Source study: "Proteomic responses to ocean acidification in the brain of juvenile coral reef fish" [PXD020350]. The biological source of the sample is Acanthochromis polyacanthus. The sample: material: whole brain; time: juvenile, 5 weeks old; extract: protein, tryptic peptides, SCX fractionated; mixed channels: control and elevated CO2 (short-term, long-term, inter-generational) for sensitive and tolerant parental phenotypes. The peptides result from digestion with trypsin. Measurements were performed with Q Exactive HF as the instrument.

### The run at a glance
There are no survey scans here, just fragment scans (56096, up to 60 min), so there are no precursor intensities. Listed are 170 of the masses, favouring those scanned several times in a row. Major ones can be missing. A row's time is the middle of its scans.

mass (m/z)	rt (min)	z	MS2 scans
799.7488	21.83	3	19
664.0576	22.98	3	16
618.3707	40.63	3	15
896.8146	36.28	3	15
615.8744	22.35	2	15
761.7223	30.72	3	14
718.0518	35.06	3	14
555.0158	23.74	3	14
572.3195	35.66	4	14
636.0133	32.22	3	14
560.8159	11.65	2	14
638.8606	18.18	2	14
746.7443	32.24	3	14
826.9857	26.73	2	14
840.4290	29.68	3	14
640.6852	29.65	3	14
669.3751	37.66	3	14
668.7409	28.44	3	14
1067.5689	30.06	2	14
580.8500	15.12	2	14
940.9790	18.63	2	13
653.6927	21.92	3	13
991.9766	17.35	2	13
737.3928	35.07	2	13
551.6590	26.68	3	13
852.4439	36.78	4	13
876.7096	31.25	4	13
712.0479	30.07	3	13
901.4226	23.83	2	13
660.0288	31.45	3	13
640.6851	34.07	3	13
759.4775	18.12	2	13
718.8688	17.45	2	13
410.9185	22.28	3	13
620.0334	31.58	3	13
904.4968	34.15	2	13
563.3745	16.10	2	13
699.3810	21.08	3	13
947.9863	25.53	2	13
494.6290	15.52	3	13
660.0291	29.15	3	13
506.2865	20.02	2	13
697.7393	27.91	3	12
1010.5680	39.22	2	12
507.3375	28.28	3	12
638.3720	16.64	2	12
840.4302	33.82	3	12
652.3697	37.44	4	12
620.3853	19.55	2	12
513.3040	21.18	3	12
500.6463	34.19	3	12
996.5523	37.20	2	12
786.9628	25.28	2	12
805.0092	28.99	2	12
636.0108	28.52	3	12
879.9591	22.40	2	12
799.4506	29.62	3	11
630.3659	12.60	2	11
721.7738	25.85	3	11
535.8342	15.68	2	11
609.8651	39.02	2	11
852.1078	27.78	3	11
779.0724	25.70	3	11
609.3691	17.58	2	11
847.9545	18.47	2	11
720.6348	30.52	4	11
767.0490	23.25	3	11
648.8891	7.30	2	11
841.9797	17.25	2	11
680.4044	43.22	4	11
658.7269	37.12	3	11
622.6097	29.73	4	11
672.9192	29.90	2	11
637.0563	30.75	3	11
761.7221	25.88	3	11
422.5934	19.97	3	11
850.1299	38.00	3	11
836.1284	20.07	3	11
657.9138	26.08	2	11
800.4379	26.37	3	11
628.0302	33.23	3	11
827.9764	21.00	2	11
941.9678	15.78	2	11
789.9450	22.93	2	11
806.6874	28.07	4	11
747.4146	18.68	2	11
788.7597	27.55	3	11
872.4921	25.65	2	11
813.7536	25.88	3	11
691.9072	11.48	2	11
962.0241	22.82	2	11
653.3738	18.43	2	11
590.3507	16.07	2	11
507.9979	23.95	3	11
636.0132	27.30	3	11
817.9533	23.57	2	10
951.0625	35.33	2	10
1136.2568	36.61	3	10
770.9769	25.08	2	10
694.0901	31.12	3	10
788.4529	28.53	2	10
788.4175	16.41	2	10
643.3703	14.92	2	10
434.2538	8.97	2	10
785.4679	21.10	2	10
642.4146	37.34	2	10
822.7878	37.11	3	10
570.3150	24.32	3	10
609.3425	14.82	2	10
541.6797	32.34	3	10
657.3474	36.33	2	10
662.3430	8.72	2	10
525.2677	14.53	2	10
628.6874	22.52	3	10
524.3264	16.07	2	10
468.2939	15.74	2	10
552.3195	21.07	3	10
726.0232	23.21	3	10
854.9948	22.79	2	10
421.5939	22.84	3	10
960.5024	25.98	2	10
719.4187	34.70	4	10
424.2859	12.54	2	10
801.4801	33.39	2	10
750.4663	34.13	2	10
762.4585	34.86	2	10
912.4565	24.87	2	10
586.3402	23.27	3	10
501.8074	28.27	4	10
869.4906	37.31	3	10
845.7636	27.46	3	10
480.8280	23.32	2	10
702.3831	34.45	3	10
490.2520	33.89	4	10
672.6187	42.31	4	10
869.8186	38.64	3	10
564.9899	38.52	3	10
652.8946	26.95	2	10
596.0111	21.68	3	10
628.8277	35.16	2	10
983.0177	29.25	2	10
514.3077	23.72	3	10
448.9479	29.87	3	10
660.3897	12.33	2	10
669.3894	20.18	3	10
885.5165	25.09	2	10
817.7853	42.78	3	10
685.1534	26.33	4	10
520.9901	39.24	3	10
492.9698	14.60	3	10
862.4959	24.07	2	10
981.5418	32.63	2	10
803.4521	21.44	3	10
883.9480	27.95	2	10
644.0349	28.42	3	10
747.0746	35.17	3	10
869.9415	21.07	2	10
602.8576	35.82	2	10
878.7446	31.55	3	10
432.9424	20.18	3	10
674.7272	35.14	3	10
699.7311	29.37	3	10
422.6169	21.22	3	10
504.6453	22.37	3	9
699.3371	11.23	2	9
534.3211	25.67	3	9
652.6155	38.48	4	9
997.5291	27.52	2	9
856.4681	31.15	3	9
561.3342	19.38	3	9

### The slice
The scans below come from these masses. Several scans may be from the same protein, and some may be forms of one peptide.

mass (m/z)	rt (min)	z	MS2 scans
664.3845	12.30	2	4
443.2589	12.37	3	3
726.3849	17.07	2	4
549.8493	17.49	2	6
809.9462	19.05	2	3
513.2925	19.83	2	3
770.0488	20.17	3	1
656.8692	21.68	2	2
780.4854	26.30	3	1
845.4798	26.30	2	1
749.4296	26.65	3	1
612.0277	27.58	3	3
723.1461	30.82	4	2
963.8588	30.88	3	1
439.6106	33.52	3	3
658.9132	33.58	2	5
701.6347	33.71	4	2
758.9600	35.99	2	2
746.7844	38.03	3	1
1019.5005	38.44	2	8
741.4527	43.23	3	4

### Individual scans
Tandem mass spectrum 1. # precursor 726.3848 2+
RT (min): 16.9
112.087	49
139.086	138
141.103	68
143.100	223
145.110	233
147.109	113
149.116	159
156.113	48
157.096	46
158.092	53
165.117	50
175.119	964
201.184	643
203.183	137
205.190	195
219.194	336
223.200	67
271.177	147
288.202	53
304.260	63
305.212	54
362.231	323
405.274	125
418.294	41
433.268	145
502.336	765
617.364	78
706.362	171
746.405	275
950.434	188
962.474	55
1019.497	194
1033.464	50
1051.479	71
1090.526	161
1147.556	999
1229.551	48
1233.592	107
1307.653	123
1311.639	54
Proposed peptide: (itraq8)-GAGTDEDTLIR - firm, 99%
Explained peaks: 112.087: immonium R-NH3; 158.092: y1-NH3; 175.119: y1; 271.177: y2-NH3; 288.202: y2; 305.212: whole tag; 362.231: b1; 405.274: a2; 433.268: b2; 502.336: y4; 617.364: y5; 706.362: b5; 746.405: y6; 950.434: b7; 962.474: y8; 1019.497: y9; 1033.464: b8-H2O; 1051.479: b8; 1090.526: y10

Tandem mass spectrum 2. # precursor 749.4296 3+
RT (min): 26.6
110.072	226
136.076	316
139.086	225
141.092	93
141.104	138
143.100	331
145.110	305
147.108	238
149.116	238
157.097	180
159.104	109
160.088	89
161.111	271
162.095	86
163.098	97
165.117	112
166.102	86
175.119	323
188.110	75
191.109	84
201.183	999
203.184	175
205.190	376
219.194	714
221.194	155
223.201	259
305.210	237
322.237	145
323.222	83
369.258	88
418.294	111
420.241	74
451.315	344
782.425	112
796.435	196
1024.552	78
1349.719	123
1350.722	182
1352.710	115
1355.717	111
Proposed peptide: no reliable match

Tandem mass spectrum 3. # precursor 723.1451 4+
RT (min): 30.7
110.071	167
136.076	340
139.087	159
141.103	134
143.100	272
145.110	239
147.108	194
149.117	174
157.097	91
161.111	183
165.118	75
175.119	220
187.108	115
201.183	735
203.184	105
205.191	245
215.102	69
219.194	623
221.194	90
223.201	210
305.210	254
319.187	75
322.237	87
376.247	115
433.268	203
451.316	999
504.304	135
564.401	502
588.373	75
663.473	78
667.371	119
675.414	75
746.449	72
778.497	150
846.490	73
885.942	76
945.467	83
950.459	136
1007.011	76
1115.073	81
Proposed peptide: (itraq8)-QAYYDK(itraq8)YDDELVDVLK(itraq8) - firm, 99%
Explained peaks: 136.076: immonium Y; 305.210: whole tag; 433.268: b1; 451.316: y1; 504.304: b2; 564.401: y2; 663.473: y3; 667.371: b3; 778.497: y4; 885.942: b9 2+; 945.467: b5; 950.459: b10 2+; 1007.011: b11 2+

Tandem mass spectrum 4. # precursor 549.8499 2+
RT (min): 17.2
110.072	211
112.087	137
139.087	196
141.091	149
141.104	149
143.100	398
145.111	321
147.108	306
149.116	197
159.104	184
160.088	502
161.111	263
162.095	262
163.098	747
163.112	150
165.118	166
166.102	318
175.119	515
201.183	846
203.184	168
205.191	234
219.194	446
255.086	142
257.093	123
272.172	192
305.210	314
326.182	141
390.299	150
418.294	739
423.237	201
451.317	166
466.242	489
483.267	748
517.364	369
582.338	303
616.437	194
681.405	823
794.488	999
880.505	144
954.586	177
Proposed peptide: (itraq8)-IVVPPGGR - firm, 98%
Explained peaks: 112.087: immonium R-NH3; 175.119: y1; 305.210: whole tag; 390.299: a1; 418.294: b1; 466.242: y5-NH3; 483.267: y5; 517.364: b2; 582.338: y6; 616.437: b3; 681.405: y7

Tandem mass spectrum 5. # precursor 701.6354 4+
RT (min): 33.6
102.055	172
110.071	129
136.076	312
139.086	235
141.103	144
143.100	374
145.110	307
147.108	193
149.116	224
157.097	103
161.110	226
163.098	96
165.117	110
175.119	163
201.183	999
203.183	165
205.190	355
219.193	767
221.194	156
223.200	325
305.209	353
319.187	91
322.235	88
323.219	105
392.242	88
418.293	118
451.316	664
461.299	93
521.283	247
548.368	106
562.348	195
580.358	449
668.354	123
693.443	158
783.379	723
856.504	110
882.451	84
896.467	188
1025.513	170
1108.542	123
Proposed peptide: (itraq8)-SEFDLETIK(itraq8)EM(ox)YLEK(itraq8) - firm, 99%
Explained peaks: 102.055: immonium E; 136.076: immonium Y; 305.209: whole tag; 392.242: b1; 451.316: y1; 521.283: b2; 562.348: y2-H2O; 580.358: y2; 668.354: b3; 693.443: y3; 783.379: b4; 856.504: y4; 896.467: b5; 1025.513: b6; 1108.542: b7-H2O

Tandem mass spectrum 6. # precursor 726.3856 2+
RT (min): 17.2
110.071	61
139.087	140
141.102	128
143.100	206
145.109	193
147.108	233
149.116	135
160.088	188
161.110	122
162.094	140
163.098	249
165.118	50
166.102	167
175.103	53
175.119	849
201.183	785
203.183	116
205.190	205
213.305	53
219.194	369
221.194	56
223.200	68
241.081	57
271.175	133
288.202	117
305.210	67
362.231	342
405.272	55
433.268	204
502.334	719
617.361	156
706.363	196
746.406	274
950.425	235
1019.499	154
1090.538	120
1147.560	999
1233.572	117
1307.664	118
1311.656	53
The same precursor as scan 1 and at about the same time. The peaks in common include that scan's b7, y1, y2, y4, y5, y6, y9 and y10.
Proposed peptide: (itraq8)-GAGTDEDTLIR - firm, 99%
Explained peaks: 175.119: y1; 271.175: y2-NH3; 288.202: y2; 305.210: whole tag; 362.231: b1; 405.272: a2; 433.268: b2; 502.334: y4; 617.361: y5; 706.363: b5; 746.406: y6; 950.425: b7; 1019.499: y9; 1090.538: y10

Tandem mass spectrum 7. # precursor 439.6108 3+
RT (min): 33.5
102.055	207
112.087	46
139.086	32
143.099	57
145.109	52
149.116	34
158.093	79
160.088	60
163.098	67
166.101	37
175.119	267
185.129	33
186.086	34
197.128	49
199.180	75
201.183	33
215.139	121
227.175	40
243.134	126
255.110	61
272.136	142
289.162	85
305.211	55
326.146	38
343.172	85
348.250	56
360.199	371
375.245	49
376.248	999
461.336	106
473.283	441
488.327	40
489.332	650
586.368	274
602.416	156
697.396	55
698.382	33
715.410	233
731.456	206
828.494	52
Proposed peptide: (itraq8)-AIIEILANR - firm, 99%
Explained peaks: 102.055: immonium E; 112.087: immonium R-NH3; 158.093: y1-NH3; 175.119: y1; 185.129: int. LA; 186.086: int. AN; 199.180: int. II-CO; 215.139: int. IE-CO; 227.175: int. II; 243.134: int. IE; 272.136: y2-NH3; 289.162: y2; 305.211: whole tag; 343.172: y3-NH3; 360.199: y3; 376.248: b1; 461.336: a2; 473.283: y4; 489.332: b2; 586.368: y5; 602.416: b3; 697.396: y6-H2O; 698.382: y6-NH3; 715.410: y6; 731.456: b4; 828.494: y7

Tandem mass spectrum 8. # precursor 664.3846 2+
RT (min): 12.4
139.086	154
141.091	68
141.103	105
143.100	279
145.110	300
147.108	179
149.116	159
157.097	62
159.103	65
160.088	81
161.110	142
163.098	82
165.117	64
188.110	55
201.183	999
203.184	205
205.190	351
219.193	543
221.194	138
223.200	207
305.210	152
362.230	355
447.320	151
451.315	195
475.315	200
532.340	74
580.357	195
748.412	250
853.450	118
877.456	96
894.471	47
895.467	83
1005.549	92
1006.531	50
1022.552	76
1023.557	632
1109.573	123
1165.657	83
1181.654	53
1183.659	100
Proposed peptide: (itraq8)-GLGTDEK(itraq8) - firm, 99%
Explained peaks: 305.210: whole tag; 362.230: b1; 447.320: a2; 451.315: y1; 475.315: b2; 532.340: b3; 580.357: y2; 748.412: b5; 853.450: y5; 877.456: b6

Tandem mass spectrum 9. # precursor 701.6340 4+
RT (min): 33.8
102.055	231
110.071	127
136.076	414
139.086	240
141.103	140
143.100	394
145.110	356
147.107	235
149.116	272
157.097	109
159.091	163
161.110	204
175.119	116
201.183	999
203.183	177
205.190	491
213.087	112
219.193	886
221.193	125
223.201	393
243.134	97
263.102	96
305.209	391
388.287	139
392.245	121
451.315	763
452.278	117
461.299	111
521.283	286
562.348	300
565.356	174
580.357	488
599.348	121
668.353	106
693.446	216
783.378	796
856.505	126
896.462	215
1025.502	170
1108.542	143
The same precursor as scan 5 and at about the same time. The peaks in common include scan 5's b3, b4, b5, b6, y1, y2, y3 and y4.
Proposed peptide: (itraq8)-SEFDLETIK(itraq8)EM(ox)YLEK(itraq8) - firm, 99%
Explained peaks: 102.055: immonium E; 136.076: immonium Y; 305.209: whole tag; 392.245: b1; 451.315: y1; 521.283: b2; 562.348: y2-H2O; 580.357: y2; 668.353: b3; 693.446: y3; 783.378: b4; 856.505: y4; 896.462: b5; 1025.502: b6; 1108.542: b7-H2O

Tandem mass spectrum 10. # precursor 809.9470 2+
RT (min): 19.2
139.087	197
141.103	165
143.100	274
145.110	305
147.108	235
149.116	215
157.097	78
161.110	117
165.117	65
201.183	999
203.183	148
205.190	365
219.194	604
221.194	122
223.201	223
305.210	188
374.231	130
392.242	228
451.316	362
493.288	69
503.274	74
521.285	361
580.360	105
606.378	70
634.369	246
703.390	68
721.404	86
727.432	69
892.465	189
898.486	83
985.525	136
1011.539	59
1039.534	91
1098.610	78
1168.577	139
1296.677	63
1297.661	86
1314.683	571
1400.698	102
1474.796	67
Proposed peptide: (itraq8)-SELSGNFEK(itraq8) - firm, 99%
Explained peaks: 305.210: whole tag; 392.242: b1; 451.316: y1; 493.288: a2; 503.274: b2-H2O; 521.285: b2; 580.360: y2; 606.378: a3; 634.369: b3; 703.390: b4-H2O; 721.404: b4; 727.432: y3; 892.465: b6; 898.486: y5; 985.525: y6; 1011.539: a7; 1039.534: b7; 1098.610: y7; 1168.577: b8

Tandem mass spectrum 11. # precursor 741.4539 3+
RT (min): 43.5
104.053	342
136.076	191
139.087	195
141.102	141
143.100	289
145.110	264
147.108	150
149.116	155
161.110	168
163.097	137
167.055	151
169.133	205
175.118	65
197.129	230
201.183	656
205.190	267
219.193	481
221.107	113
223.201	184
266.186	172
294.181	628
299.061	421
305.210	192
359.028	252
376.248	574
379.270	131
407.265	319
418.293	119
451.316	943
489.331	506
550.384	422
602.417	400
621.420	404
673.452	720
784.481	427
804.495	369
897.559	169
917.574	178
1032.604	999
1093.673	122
Proposed peptide: (itraq8)-AILAMLDPPVIYAVK(itraq8) - firm, 99%
Explained peaks: 104.053: immonium M; 136.076: immonium Y; 169.133: int. PV-CO; 197.129: int. PV; 294.181: int. PPV; 305.210: whole tag; 376.248: b1; 407.265: int. PPVI; 451.316: y1; 489.331: b2; 550.384: y2; 602.417: b3; 621.420: y3; 673.452: b4; 784.481: y4; 804.495: b5; 897.559: y5; 917.574: b6; 1032.604: b7

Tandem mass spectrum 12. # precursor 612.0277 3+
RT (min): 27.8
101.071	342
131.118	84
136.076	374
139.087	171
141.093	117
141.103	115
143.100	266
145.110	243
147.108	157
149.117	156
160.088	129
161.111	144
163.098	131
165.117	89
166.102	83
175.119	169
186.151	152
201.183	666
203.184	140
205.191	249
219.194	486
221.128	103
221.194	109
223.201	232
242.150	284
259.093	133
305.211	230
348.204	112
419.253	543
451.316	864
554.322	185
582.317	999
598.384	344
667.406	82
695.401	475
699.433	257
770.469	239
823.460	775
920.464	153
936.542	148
Proposed peptide: (itraq8)-NYLQLQATFK(itraq8) - firm, 99%
Explained peaks: 101.071: immonium Q; 136.076: immonium Y; 242.150: int. LQ; 305.211: whole tag; 419.253: b1; 451.316: y1; 554.322: a2; 582.317: b2; 598.384: y2; 667.406: a3; 695.401: b3; 699.433: y3; 770.469: y4; 823.460: b4; 936.542: b5

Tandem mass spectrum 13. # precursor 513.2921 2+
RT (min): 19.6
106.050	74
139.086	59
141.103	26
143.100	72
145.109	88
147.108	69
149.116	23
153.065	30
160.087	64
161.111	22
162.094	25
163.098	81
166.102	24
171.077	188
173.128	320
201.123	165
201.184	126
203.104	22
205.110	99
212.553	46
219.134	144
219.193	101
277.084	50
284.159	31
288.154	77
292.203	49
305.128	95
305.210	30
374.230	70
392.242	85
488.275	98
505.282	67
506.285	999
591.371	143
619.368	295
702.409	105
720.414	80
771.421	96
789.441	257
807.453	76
Proposed peptide: (itraq8)-SNITSLS - firm, 99%
Explained peaks: 106.050: y1; 201.123: y2-H2O; 219.134: y2; 288.154: y3-H2O; 305.210: whole tag; 392.242: b1; 488.275: b2-H2O; 506.285: b2; 591.371: a3; 619.368: b3; 702.409: b4-H2O; 720.414: b4; 789.441: b5-H2O; 807.453: b5

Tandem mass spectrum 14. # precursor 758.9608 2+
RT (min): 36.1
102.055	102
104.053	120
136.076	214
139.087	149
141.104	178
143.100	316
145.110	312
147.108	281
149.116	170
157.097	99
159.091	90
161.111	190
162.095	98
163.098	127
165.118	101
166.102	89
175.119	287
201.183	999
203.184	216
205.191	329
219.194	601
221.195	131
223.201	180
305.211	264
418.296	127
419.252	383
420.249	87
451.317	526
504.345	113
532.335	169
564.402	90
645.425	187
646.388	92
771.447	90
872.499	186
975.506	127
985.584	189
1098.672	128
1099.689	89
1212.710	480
Proposed peptide: (itraq8)-NLLTALLQGNR - firm, 99%
Explained peaks: 175.119: y1; 305.211: whole tag; 419.252: b1; 504.345: a2; 532.335: b2; 645.425: b3; 771.447: y7; 872.499: y8; 985.584: y9; 1098.672: y10

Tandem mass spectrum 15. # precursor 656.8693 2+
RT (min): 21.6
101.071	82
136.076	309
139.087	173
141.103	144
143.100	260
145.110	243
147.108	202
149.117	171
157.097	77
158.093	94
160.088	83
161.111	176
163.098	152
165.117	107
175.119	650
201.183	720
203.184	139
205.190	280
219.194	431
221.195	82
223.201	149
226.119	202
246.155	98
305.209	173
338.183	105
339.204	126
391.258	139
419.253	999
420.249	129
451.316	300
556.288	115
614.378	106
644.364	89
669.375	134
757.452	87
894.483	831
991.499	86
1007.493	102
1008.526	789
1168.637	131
Proposed peptide: (itraq8)-NPQLYFAR - firm, 99%
Explained peaks: 101.071: immonium Q; 136.076: immonium Y; 158.093: y1-NH3; 175.119: y1; 246.155: y2; 339.204: int. PQL; 391.258: a1; 419.253: b1; 556.288: y4; 644.364: b3; 669.375: y5; 757.452: b4; 894.483: y7

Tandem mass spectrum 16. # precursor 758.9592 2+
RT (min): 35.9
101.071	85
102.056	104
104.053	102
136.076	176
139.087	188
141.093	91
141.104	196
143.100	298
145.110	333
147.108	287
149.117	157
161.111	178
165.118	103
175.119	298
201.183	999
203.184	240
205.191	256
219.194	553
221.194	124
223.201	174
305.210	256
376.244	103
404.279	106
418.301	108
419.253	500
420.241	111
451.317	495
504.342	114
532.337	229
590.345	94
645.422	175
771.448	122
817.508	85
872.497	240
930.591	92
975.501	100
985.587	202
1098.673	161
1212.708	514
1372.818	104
The same precursor as scan 14 and at about the same time. Recurring here: scan 14's b1, b2, b3, y1, y7, y8, y9 and y10.
Proposed peptide: (itraq8)-NLLTALLQGNR - firm, 99%
Explained peaks: 101.071: immonium Q; 175.119: y1; 305.210: whole tag; 419.253: b1; 504.342: a2; 532.337: b2; 645.422: b3; 771.448: y7; 817.508: b5; 872.497: y8; 930.591: b6; 985.587: y9; 1098.673: y10

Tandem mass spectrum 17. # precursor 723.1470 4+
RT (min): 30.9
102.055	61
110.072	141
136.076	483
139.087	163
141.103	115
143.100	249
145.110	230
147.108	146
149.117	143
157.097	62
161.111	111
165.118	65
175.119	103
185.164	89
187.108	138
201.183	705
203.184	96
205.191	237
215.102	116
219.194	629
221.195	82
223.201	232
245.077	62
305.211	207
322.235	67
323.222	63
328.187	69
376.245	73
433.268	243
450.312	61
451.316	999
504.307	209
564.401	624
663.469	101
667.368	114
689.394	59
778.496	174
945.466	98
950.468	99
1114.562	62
Same precursor as scan 3 and at about the same time. The peaks in common include scan 3's b2, b3, b5, b10 2+, y1, y2, y3 and y4.
Proposed peptide: (itraq8)-QAYYDK(itraq8)YDDELVDVLK(itraq8) - firm, 99%
Explained peaks: 102.055: immonium E; 136.076: immonium Y; 187.108: int. VD-CO; 215.102: int. VD; 245.077: int. DE; 305.211: whole tag; 328.187: int. LVD; 433.268: b1; 451.316: y1; 504.307: b2; 564.401: y2; 663.469: y3; 667.368: b3; 689.394: b6 2+; 778.496: y4; 945.466: b5; 950.468: b10 2+

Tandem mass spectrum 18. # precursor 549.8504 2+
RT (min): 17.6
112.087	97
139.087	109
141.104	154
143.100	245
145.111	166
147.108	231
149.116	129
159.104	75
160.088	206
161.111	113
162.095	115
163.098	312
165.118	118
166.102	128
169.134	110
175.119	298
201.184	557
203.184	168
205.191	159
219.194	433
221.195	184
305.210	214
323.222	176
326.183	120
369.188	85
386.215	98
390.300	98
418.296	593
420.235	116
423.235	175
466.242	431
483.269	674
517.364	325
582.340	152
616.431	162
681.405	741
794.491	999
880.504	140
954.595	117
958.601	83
Same precursor as scan 4 and at about the same time. Recurring here: scan 4's b1, b2, b3, y1, y5, y6 and y7.
Proposed peptide: (itraq8)-IVVPPGGR - firm, 99%
Explained peaks: 112.087: immonium R-NH3; 175.119: y1; 305.210: whole tag; 369.188: y4-NH3; 386.215: y4; 390.300: a1; 418.296: b1; 466.242: y5-NH3; 483.269: y5; 517.364: b2; 582.340: y6; 616.431: b3; 681.405: y7

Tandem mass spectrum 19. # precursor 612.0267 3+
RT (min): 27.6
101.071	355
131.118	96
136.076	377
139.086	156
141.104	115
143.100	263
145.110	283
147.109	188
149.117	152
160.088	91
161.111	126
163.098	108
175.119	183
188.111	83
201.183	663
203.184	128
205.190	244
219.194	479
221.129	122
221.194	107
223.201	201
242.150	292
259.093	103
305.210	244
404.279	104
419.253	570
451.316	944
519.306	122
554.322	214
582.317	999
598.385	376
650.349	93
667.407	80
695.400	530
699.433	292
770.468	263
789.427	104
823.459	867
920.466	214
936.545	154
Same precursor as scan 12 and at about the same time. Recurring here: that scan's b2, b3, b4, b5, y1, y2, y3 and y4.
Proposed peptide: (itraq8)-NYLQLQATFK(itraq8) - firm, 99%
Explained peaks: 101.071: immonium Q; 136.076: immonium Y; 242.150: int. LQ; 305.210: whole tag; 419.253: b1; 451.316: y1; 554.322: a2; 582.317: b2; 598.385: y2; 667.407: a3; 695.400: b3; 699.433: y3; 770.468: y4; 823.459: b4; 936.545: b5

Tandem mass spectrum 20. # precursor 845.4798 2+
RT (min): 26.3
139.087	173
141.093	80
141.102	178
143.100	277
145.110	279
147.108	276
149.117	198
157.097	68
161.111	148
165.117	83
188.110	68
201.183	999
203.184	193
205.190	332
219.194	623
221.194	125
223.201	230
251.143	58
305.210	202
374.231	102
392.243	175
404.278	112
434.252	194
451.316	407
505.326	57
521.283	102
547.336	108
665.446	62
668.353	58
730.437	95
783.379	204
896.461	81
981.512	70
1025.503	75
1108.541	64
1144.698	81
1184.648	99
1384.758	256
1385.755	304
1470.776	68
Compared with scan 9, the neutral mass is about 1113.56 Da lighter. Recurring here: that scan's b1, b2, b3, b4, b5, b6 and y1.
Proposed peptide: (itraq8)-SEFDLETIK(itraq8) - firm, 99%
Explained peaks: 305.210: whole tag; 392.243: b1; 451.316: y1; 521.283: b2; 665.446: y3; 668.353: b3; 783.379: b4; 896.461: b5; 1025.503: b6; 1108.541: b7-H2O

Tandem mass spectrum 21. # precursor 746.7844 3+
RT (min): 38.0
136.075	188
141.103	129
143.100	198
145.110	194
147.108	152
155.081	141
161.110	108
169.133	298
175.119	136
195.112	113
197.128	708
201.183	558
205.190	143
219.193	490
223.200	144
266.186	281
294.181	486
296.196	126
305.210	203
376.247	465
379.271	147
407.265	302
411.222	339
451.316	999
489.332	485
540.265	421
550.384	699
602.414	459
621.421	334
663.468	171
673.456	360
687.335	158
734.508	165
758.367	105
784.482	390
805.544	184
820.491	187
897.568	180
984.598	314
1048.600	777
Relative to scan 11, this peptide measures about 15.99 Da heavier. Recurring here: scan 11's b2, b3, b4, y1, y2, y3, y4 and y5. Shifted by that mass: that scan's b5 to 820.491, b7 to 1048.600.
Proposed peptide: (itraq8)-AILAM(ox)LDPPVIYAVK(itraq8) - firm, 99%
Explained peaks: 136.075: immonium Y; 169.133: int. PV-CO; 195.112: int. PP; 197.128: int. PV; 294.181: int. PPV; 305.210: whole tag; 376.247: b1; 407.265: int. PPVI; 451.316: y1; 489.332: b2; 550.384: y2; 602.414: b3; 621.421: y3; 673.456: b4; 784.482: y4; 820.491: b5; 897.568: y5; 984.598: b7-CH4SO; 1048.600: b7

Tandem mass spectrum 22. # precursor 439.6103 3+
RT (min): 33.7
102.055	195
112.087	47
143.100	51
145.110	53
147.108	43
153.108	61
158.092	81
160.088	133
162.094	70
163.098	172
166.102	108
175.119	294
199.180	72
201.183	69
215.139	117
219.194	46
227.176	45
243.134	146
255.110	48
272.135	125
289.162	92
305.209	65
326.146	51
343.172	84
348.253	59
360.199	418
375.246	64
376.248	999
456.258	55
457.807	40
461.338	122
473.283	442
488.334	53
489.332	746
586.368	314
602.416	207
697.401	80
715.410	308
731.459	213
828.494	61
The same precursor as scan 7 and at about the same time. Shared peaks include that scan's b4, y1, y2, y3, y4, y5, y6 and y7.
Proposed peptide: (itraq8)-AIIEILANR - firm, 99%
Explained peaks: 102.055: immonium E; 112.087: immonium R-NH3; 158.092: y1-NH3; 175.119: y1; 199.180: int. II-CO; 215.139: int. IE-CO; 227.176: int. II; 243.134: int. IE; 272.135: y2-NH3; 289.162: y2; 343.172: y3-NH3; 348.253: a1; 360.199: y3; 376.248: b1; 456.258: y4-NH3; 461.338: a2; 473.283: y4; 489.332: b2; 586.368: y5; 602.416: b3; 697.401: y6-H2O; 715.410: y6; 731.459: b4; 828.494: y7

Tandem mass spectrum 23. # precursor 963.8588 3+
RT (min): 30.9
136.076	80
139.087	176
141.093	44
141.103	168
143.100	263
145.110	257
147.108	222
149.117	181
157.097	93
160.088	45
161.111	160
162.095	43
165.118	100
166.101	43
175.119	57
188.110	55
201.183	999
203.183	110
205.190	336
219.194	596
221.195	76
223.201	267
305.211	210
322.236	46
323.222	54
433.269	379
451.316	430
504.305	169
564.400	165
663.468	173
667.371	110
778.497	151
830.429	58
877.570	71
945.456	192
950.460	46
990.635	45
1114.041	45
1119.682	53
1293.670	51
Same neutral mass as scan 3, at another charge and at about the same time. Shared peaks include scan 3's b2, b3, b5, b10 2+, y1, y2, y3 and y4.
Proposed peptide: (itraq8)-QAYYDK(itraq8)YDDELVDVLK(itraq8) - firm, 99%
Explained peaks: 136.076: immonium Y; 305.211: whole tag; 433.269: b1; 451.316: y1; 504.305: b2; 564.400: y2; 663.468: y3; 667.371: b3; 778.497: y4; 830.429: b4; 877.570: y5; 945.456: b5; 950.460: b10 2+; 990.635: y6; 1114.041: b13 2+; 1119.682: y7

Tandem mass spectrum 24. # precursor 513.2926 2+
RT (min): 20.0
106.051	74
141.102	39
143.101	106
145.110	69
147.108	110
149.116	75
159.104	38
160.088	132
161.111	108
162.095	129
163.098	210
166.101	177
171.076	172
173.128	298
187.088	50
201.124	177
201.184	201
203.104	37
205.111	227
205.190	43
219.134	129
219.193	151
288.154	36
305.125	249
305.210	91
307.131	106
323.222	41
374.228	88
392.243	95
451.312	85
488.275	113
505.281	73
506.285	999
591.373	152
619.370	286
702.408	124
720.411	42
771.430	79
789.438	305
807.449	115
Same precursor as scan 13 and at about the same time. Shared peaks include that scan's b1, b2, b3, b4, b5, y1 and y2.
Proposed peptide: (itraq8)-SNITSLS - firm, 99%
Explained peaks: 106.051: y1; 201.124: y2-H2O; 219.134: y2; 288.154: y3-H2O; 305.210: whole tag; 392.243: b1; 488.275: b2-H2O; 506.285: b2; 591.373: a3; 619.370: b3; 702.408: b4-H2O; 720.411: b4; 789.438: b5-H2O; 807.449: b5

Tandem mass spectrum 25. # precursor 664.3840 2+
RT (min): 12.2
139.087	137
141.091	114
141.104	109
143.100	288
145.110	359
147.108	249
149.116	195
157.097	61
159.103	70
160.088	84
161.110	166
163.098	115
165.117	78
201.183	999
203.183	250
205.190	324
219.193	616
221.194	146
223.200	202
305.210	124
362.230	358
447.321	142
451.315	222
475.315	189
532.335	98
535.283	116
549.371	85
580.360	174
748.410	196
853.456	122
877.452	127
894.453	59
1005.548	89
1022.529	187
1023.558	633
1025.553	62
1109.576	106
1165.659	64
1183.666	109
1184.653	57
The same precursor as scan 8 and at about the same time. Recurring here: scan 8's b1, b2, b3, b5, b6, y1, y2 and y5.
Proposed peptide: (itraq8)-GLGTDEK(itraq8) - firm, 99%
Explained peaks: 305.210: whole tag; 362.230: b1; 447.321: a2; 451.315: y1; 475.315: b2; 532.335: b3; 580.360: y2; 748.410: b5; 853.456: y5; 877.452: b6

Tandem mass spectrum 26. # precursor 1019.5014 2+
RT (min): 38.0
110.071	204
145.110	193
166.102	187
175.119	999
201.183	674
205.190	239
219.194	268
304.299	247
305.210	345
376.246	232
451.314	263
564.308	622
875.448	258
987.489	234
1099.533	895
Proposed peptide: unassigned

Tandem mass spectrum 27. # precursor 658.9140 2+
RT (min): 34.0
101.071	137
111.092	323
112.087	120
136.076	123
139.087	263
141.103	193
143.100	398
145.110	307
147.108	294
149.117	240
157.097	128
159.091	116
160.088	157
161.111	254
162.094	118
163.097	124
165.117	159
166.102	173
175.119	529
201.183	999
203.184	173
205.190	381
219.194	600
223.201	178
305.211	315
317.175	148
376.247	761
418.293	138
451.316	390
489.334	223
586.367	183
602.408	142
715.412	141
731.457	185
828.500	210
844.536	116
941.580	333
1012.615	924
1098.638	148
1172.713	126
Same neutral mass as scan 7, in a different charge state and at about the same time. The peaks in common include scan 7's b1, b2, b3, b4, y1, y5, y6 and y7.
Proposed peptide: (itraq8)-AIIEILANR - firm, 99%
Explained peaks: 112.087: immonium R-NH3; 175.119: y1; 305.211: whole tag; 376.247: b1; 489.334: b2; 586.367: y5; 602.408: b3; 715.412: y6; 731.457: b4; 828.500: y7; 844.536: b5; 941.580: y8

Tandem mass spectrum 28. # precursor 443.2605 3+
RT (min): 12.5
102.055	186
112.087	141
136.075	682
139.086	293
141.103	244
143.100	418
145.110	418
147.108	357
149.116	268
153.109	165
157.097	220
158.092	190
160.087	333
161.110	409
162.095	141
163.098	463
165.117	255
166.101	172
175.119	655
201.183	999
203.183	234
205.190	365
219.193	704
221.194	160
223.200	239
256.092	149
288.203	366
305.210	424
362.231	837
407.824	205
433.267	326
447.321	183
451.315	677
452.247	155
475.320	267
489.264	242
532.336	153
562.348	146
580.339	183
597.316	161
The same neutral mass as scan 8, in a different charge state and at about the same time. The peaks in common include scan 8's b1, b2, b3 and y1.
Proposed peptide: (itraq8)-GLGTDEK(itraq8) - good, 90%
Explained peaks: 102.055: immonium E; 305.210: whole tag; 362.231: b1; 447.321: a2; 451.315: y1; 475.320: b2; 532.336: b3; 562.348: y2-H2O

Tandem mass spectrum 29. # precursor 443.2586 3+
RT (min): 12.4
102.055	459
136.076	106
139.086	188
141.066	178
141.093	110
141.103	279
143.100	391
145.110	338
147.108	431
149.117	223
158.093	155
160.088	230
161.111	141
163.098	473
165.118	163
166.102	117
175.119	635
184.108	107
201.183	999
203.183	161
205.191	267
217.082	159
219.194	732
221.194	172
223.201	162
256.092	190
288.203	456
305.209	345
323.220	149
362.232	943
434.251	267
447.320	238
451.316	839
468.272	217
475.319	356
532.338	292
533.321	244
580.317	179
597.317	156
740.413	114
Same neutral mass as scan 25, at another charge and at about the same time. Recurring here: scan 25's b1, b2, b3 and y1.
Proposed peptide: (itraq8)-GLGTDEK(itraq8) - good, 90%
Explained peaks: 102.055: immonium E; 362.232: b1; 447.320: a2; 451.316: y1; 475.319: b2; 532.338: b3

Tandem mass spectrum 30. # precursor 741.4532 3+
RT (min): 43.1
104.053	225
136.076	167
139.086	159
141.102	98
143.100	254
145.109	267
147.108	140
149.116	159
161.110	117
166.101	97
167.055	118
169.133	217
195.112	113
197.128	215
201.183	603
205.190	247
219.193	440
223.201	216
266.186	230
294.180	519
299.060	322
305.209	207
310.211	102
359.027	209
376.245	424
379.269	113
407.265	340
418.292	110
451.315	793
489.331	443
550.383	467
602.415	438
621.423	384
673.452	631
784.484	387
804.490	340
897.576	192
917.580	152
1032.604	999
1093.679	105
The same precursor as scan 11 and at about the same time. Shared peaks include that scan's b4, b5, b6, b7, y1, y2, y3 and y4.
Proposed peptide: (itraq8)-AILAMLDPPVIYAVK(itraq8) - firm, 99%
Explained peaks: 104.053: immonium M; 136.076: immonium Y; 169.133: int. PV-CO; 195.112: int. PP; 197.128: int. PV; 294.180: int. PPV; 305.209: whole tag; 310.211: int. PVI; 376.245: b1; 407.265: int. PPVI; 451.315: y1; 489.331: b2; 550.383: y2; 602.415: b3; 621.423: y3; 673.452: b4; 784.484: y4; 804.490: b5; 917.580: b6; 1032.604: b7; 1093.679: y7

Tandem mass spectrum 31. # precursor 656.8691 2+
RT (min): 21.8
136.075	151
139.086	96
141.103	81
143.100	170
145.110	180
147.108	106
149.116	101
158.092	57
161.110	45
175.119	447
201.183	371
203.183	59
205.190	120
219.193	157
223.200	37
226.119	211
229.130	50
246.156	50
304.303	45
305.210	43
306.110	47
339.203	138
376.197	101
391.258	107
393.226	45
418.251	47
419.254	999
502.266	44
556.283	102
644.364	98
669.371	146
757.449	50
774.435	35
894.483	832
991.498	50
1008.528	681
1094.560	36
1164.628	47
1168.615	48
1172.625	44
The same precursor as scan 15 and at about the same time. The peaks in common include scan 15's b1, b3, b4, y1, y2, y4, y5 and y7.
Proposed peptide: (itraq8)-NPQLYFAR - firm, 99%
Explained peaks: 136.075: immonium Y; 158.092: y1-NH3; 175.119: y1; 226.119: int. PQ; 229.130: y2-NH3; 246.156: y2; 305.210: whole tag; 339.203: int. PQL; 376.197: y3-NH3; 391.258: a1; 393.226: y3; 419.254: b1; 502.266: int. PQLY; 556.283: y4; 644.364: b3; 669.371: y5; 757.449: b4; 894.483: y7

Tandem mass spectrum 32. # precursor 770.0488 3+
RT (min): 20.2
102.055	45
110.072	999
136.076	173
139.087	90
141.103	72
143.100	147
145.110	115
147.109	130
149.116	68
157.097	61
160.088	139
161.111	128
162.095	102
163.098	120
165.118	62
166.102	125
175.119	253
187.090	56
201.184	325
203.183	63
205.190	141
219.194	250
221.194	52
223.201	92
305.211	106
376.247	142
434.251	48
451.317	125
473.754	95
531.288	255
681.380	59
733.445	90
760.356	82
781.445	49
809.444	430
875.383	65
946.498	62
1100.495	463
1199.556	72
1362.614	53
Proposed peptide: (itraq8)-AFGTQHYVPQDNDGALDR - firm, 99%
Explained peaks: 110.072: immonium H; 136.076: immonium Y; 175.119: y1; 305.211: whole tag; 376.247: b1; 473.754: b6 2+; 531.288: y5; 681.380: b4; 760.356: y7; 781.445: a5; 809.444: b5; 875.383: y8; 946.498: b6; 1100.495: y10; 1199.556: y11; 1362.614: y12

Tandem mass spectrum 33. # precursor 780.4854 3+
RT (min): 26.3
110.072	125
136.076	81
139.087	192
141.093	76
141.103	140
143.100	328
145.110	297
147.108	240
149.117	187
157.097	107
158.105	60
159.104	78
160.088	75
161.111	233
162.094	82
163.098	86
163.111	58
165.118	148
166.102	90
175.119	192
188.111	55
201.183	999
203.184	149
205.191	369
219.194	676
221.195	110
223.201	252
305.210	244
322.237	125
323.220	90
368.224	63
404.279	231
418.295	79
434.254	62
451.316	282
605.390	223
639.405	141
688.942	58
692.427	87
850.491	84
Proposed peptide: (itraq8)-VLNK(itraq8)VDVLSASPGK(itraq8) - firm, 99%
Explained peaks: 305.210: whole tag; 404.279: b1; 451.316: y1; 605.390: y3; 639.405: b6 2+; 688.942: b7 2+; 692.427: y4; 850.491: y6

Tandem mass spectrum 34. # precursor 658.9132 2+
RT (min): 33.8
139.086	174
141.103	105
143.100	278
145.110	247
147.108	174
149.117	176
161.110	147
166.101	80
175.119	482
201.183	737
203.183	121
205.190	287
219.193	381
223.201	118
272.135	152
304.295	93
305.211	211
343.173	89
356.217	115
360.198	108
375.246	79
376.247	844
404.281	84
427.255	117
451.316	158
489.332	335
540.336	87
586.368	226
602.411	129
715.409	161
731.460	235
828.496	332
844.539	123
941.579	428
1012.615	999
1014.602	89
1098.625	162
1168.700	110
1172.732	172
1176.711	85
Same neutral mass as scan 7, at another charge and at about the same time. The peaks in common include that scan's b2, b3, b4, y1, y3, y5, y6 and y7.
Proposed peptide: (itraq8)-AIIEILANR - firm, 99%
Explained peaks: 175.119: y1; 272.135: y2-NH3; 305.211: whole tag; 343.173: y3-NH3; 356.217: int. IIE; 360.198: y3; 376.247: b1; 427.255: int. EILA; 489.332: b2; 586.368: y5; 602.411: b3; 715.409: y6; 731.460: b4; 828.496: y7; 844.539: b5; 941.579: y8

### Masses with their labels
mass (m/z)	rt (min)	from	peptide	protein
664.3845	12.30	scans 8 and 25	(itraq8)-GLGTDEK(itraq8)	Annexin (A0A3Q1F597)
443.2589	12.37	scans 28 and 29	(itraq8)-GLGTDEK(itraq8)	Annexin (A0A3Q1F597)
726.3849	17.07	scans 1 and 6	(itraq8)-GAGTDEDTLIR	Annexin (A0A3Q1F597)
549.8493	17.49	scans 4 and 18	(itraq8)-IVVPPGGR	Dihydropyrimidinase like 3 (A0A3Q1GHY4)
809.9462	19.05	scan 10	(itraq8)-SELSGNFEK(itraq8)	Annexin (A0A3Q1F597)
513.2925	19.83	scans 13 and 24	(itraq8)-SNITSLS	Dihydropyrimidinase like 3 (A0A3Q1GHY4)
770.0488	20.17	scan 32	(itraq8)-AFGTQHYVPQDNDGALDR	Endoplasmic reticulum metallopeptidase 1 (A0A3Q1G6Z4)
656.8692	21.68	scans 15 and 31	(itraq8)-NPQLYFAR	Annexin (A0A3Q1F597)
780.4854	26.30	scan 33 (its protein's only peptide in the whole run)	(itraq8)-VLNK(itraq8)VDVLSASPGK(itraq8)	Acyl-coenzyme A thioesterase 13 (A0A3Q1GQA3) (rests on one peptide)
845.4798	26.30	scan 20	(itraq8)-SEFDLETIK(itraq8)	Annexin (A0A3Q1F597)
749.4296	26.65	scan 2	unknown	-
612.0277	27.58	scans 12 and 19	(itraq8)-NYLQLQATFK(itraq8)	Annexin (A0A3Q1F597)
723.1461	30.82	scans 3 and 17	(itraq8)-QAYYDK(itraq8)YDDELVDVLK(itraq8)	Annexin (A0A3Q1F597)
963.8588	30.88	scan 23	(itraq8)-QAYYDK(itraq8)YDDELVDVLK(itraq8)	Annexin (A0A3Q1F597)
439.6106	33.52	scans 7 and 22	(itraq8)-AIIEILANR	Annexin (A0A3Q1F597)
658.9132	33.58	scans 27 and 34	(itraq8)-AIIEILANR	Annexin (A0A3Q1F597)
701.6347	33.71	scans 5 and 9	(itraq8)-SEFDLETIK(itraq8)EM(ox)YLEK(itraq8)	Annexin (A0A3Q1F597)
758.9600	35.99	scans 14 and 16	(itraq8)-NLLTALLQGNR	Annexin (A0A3Q1F597)
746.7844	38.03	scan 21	(itraq8)-AILAM(ox)LDPPVIYAVK(itraq8)	Annexin (A0A3Q1F597)
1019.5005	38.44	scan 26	unknown	-
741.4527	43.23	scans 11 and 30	(itraq8)-AILAMLDPPVIYAVK(itraq8)	Annexin (A0A3Q1F597)

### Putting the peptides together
- Scans 1, 3, 5, 6, 7, 8, 9, 10, 11, 12, 14, 15, 16, 17, 19, 20, 21, 22, 23, 25, 27, 28, 29, 30, 31 and 34: 11 peptides of Annexin (A0A3Q1F597). These scans cover residues 111-126, 136-175, 232-242, 283-292, 327-334, 342-352 and 358-372 of its 398 residues.
- Scans 4, 13, 18 and 24: 2 peptides of Dihydropyrimidinase like 3 (A0A3Q1GHY4). These scans cover residues 561-575 of its 575 residues.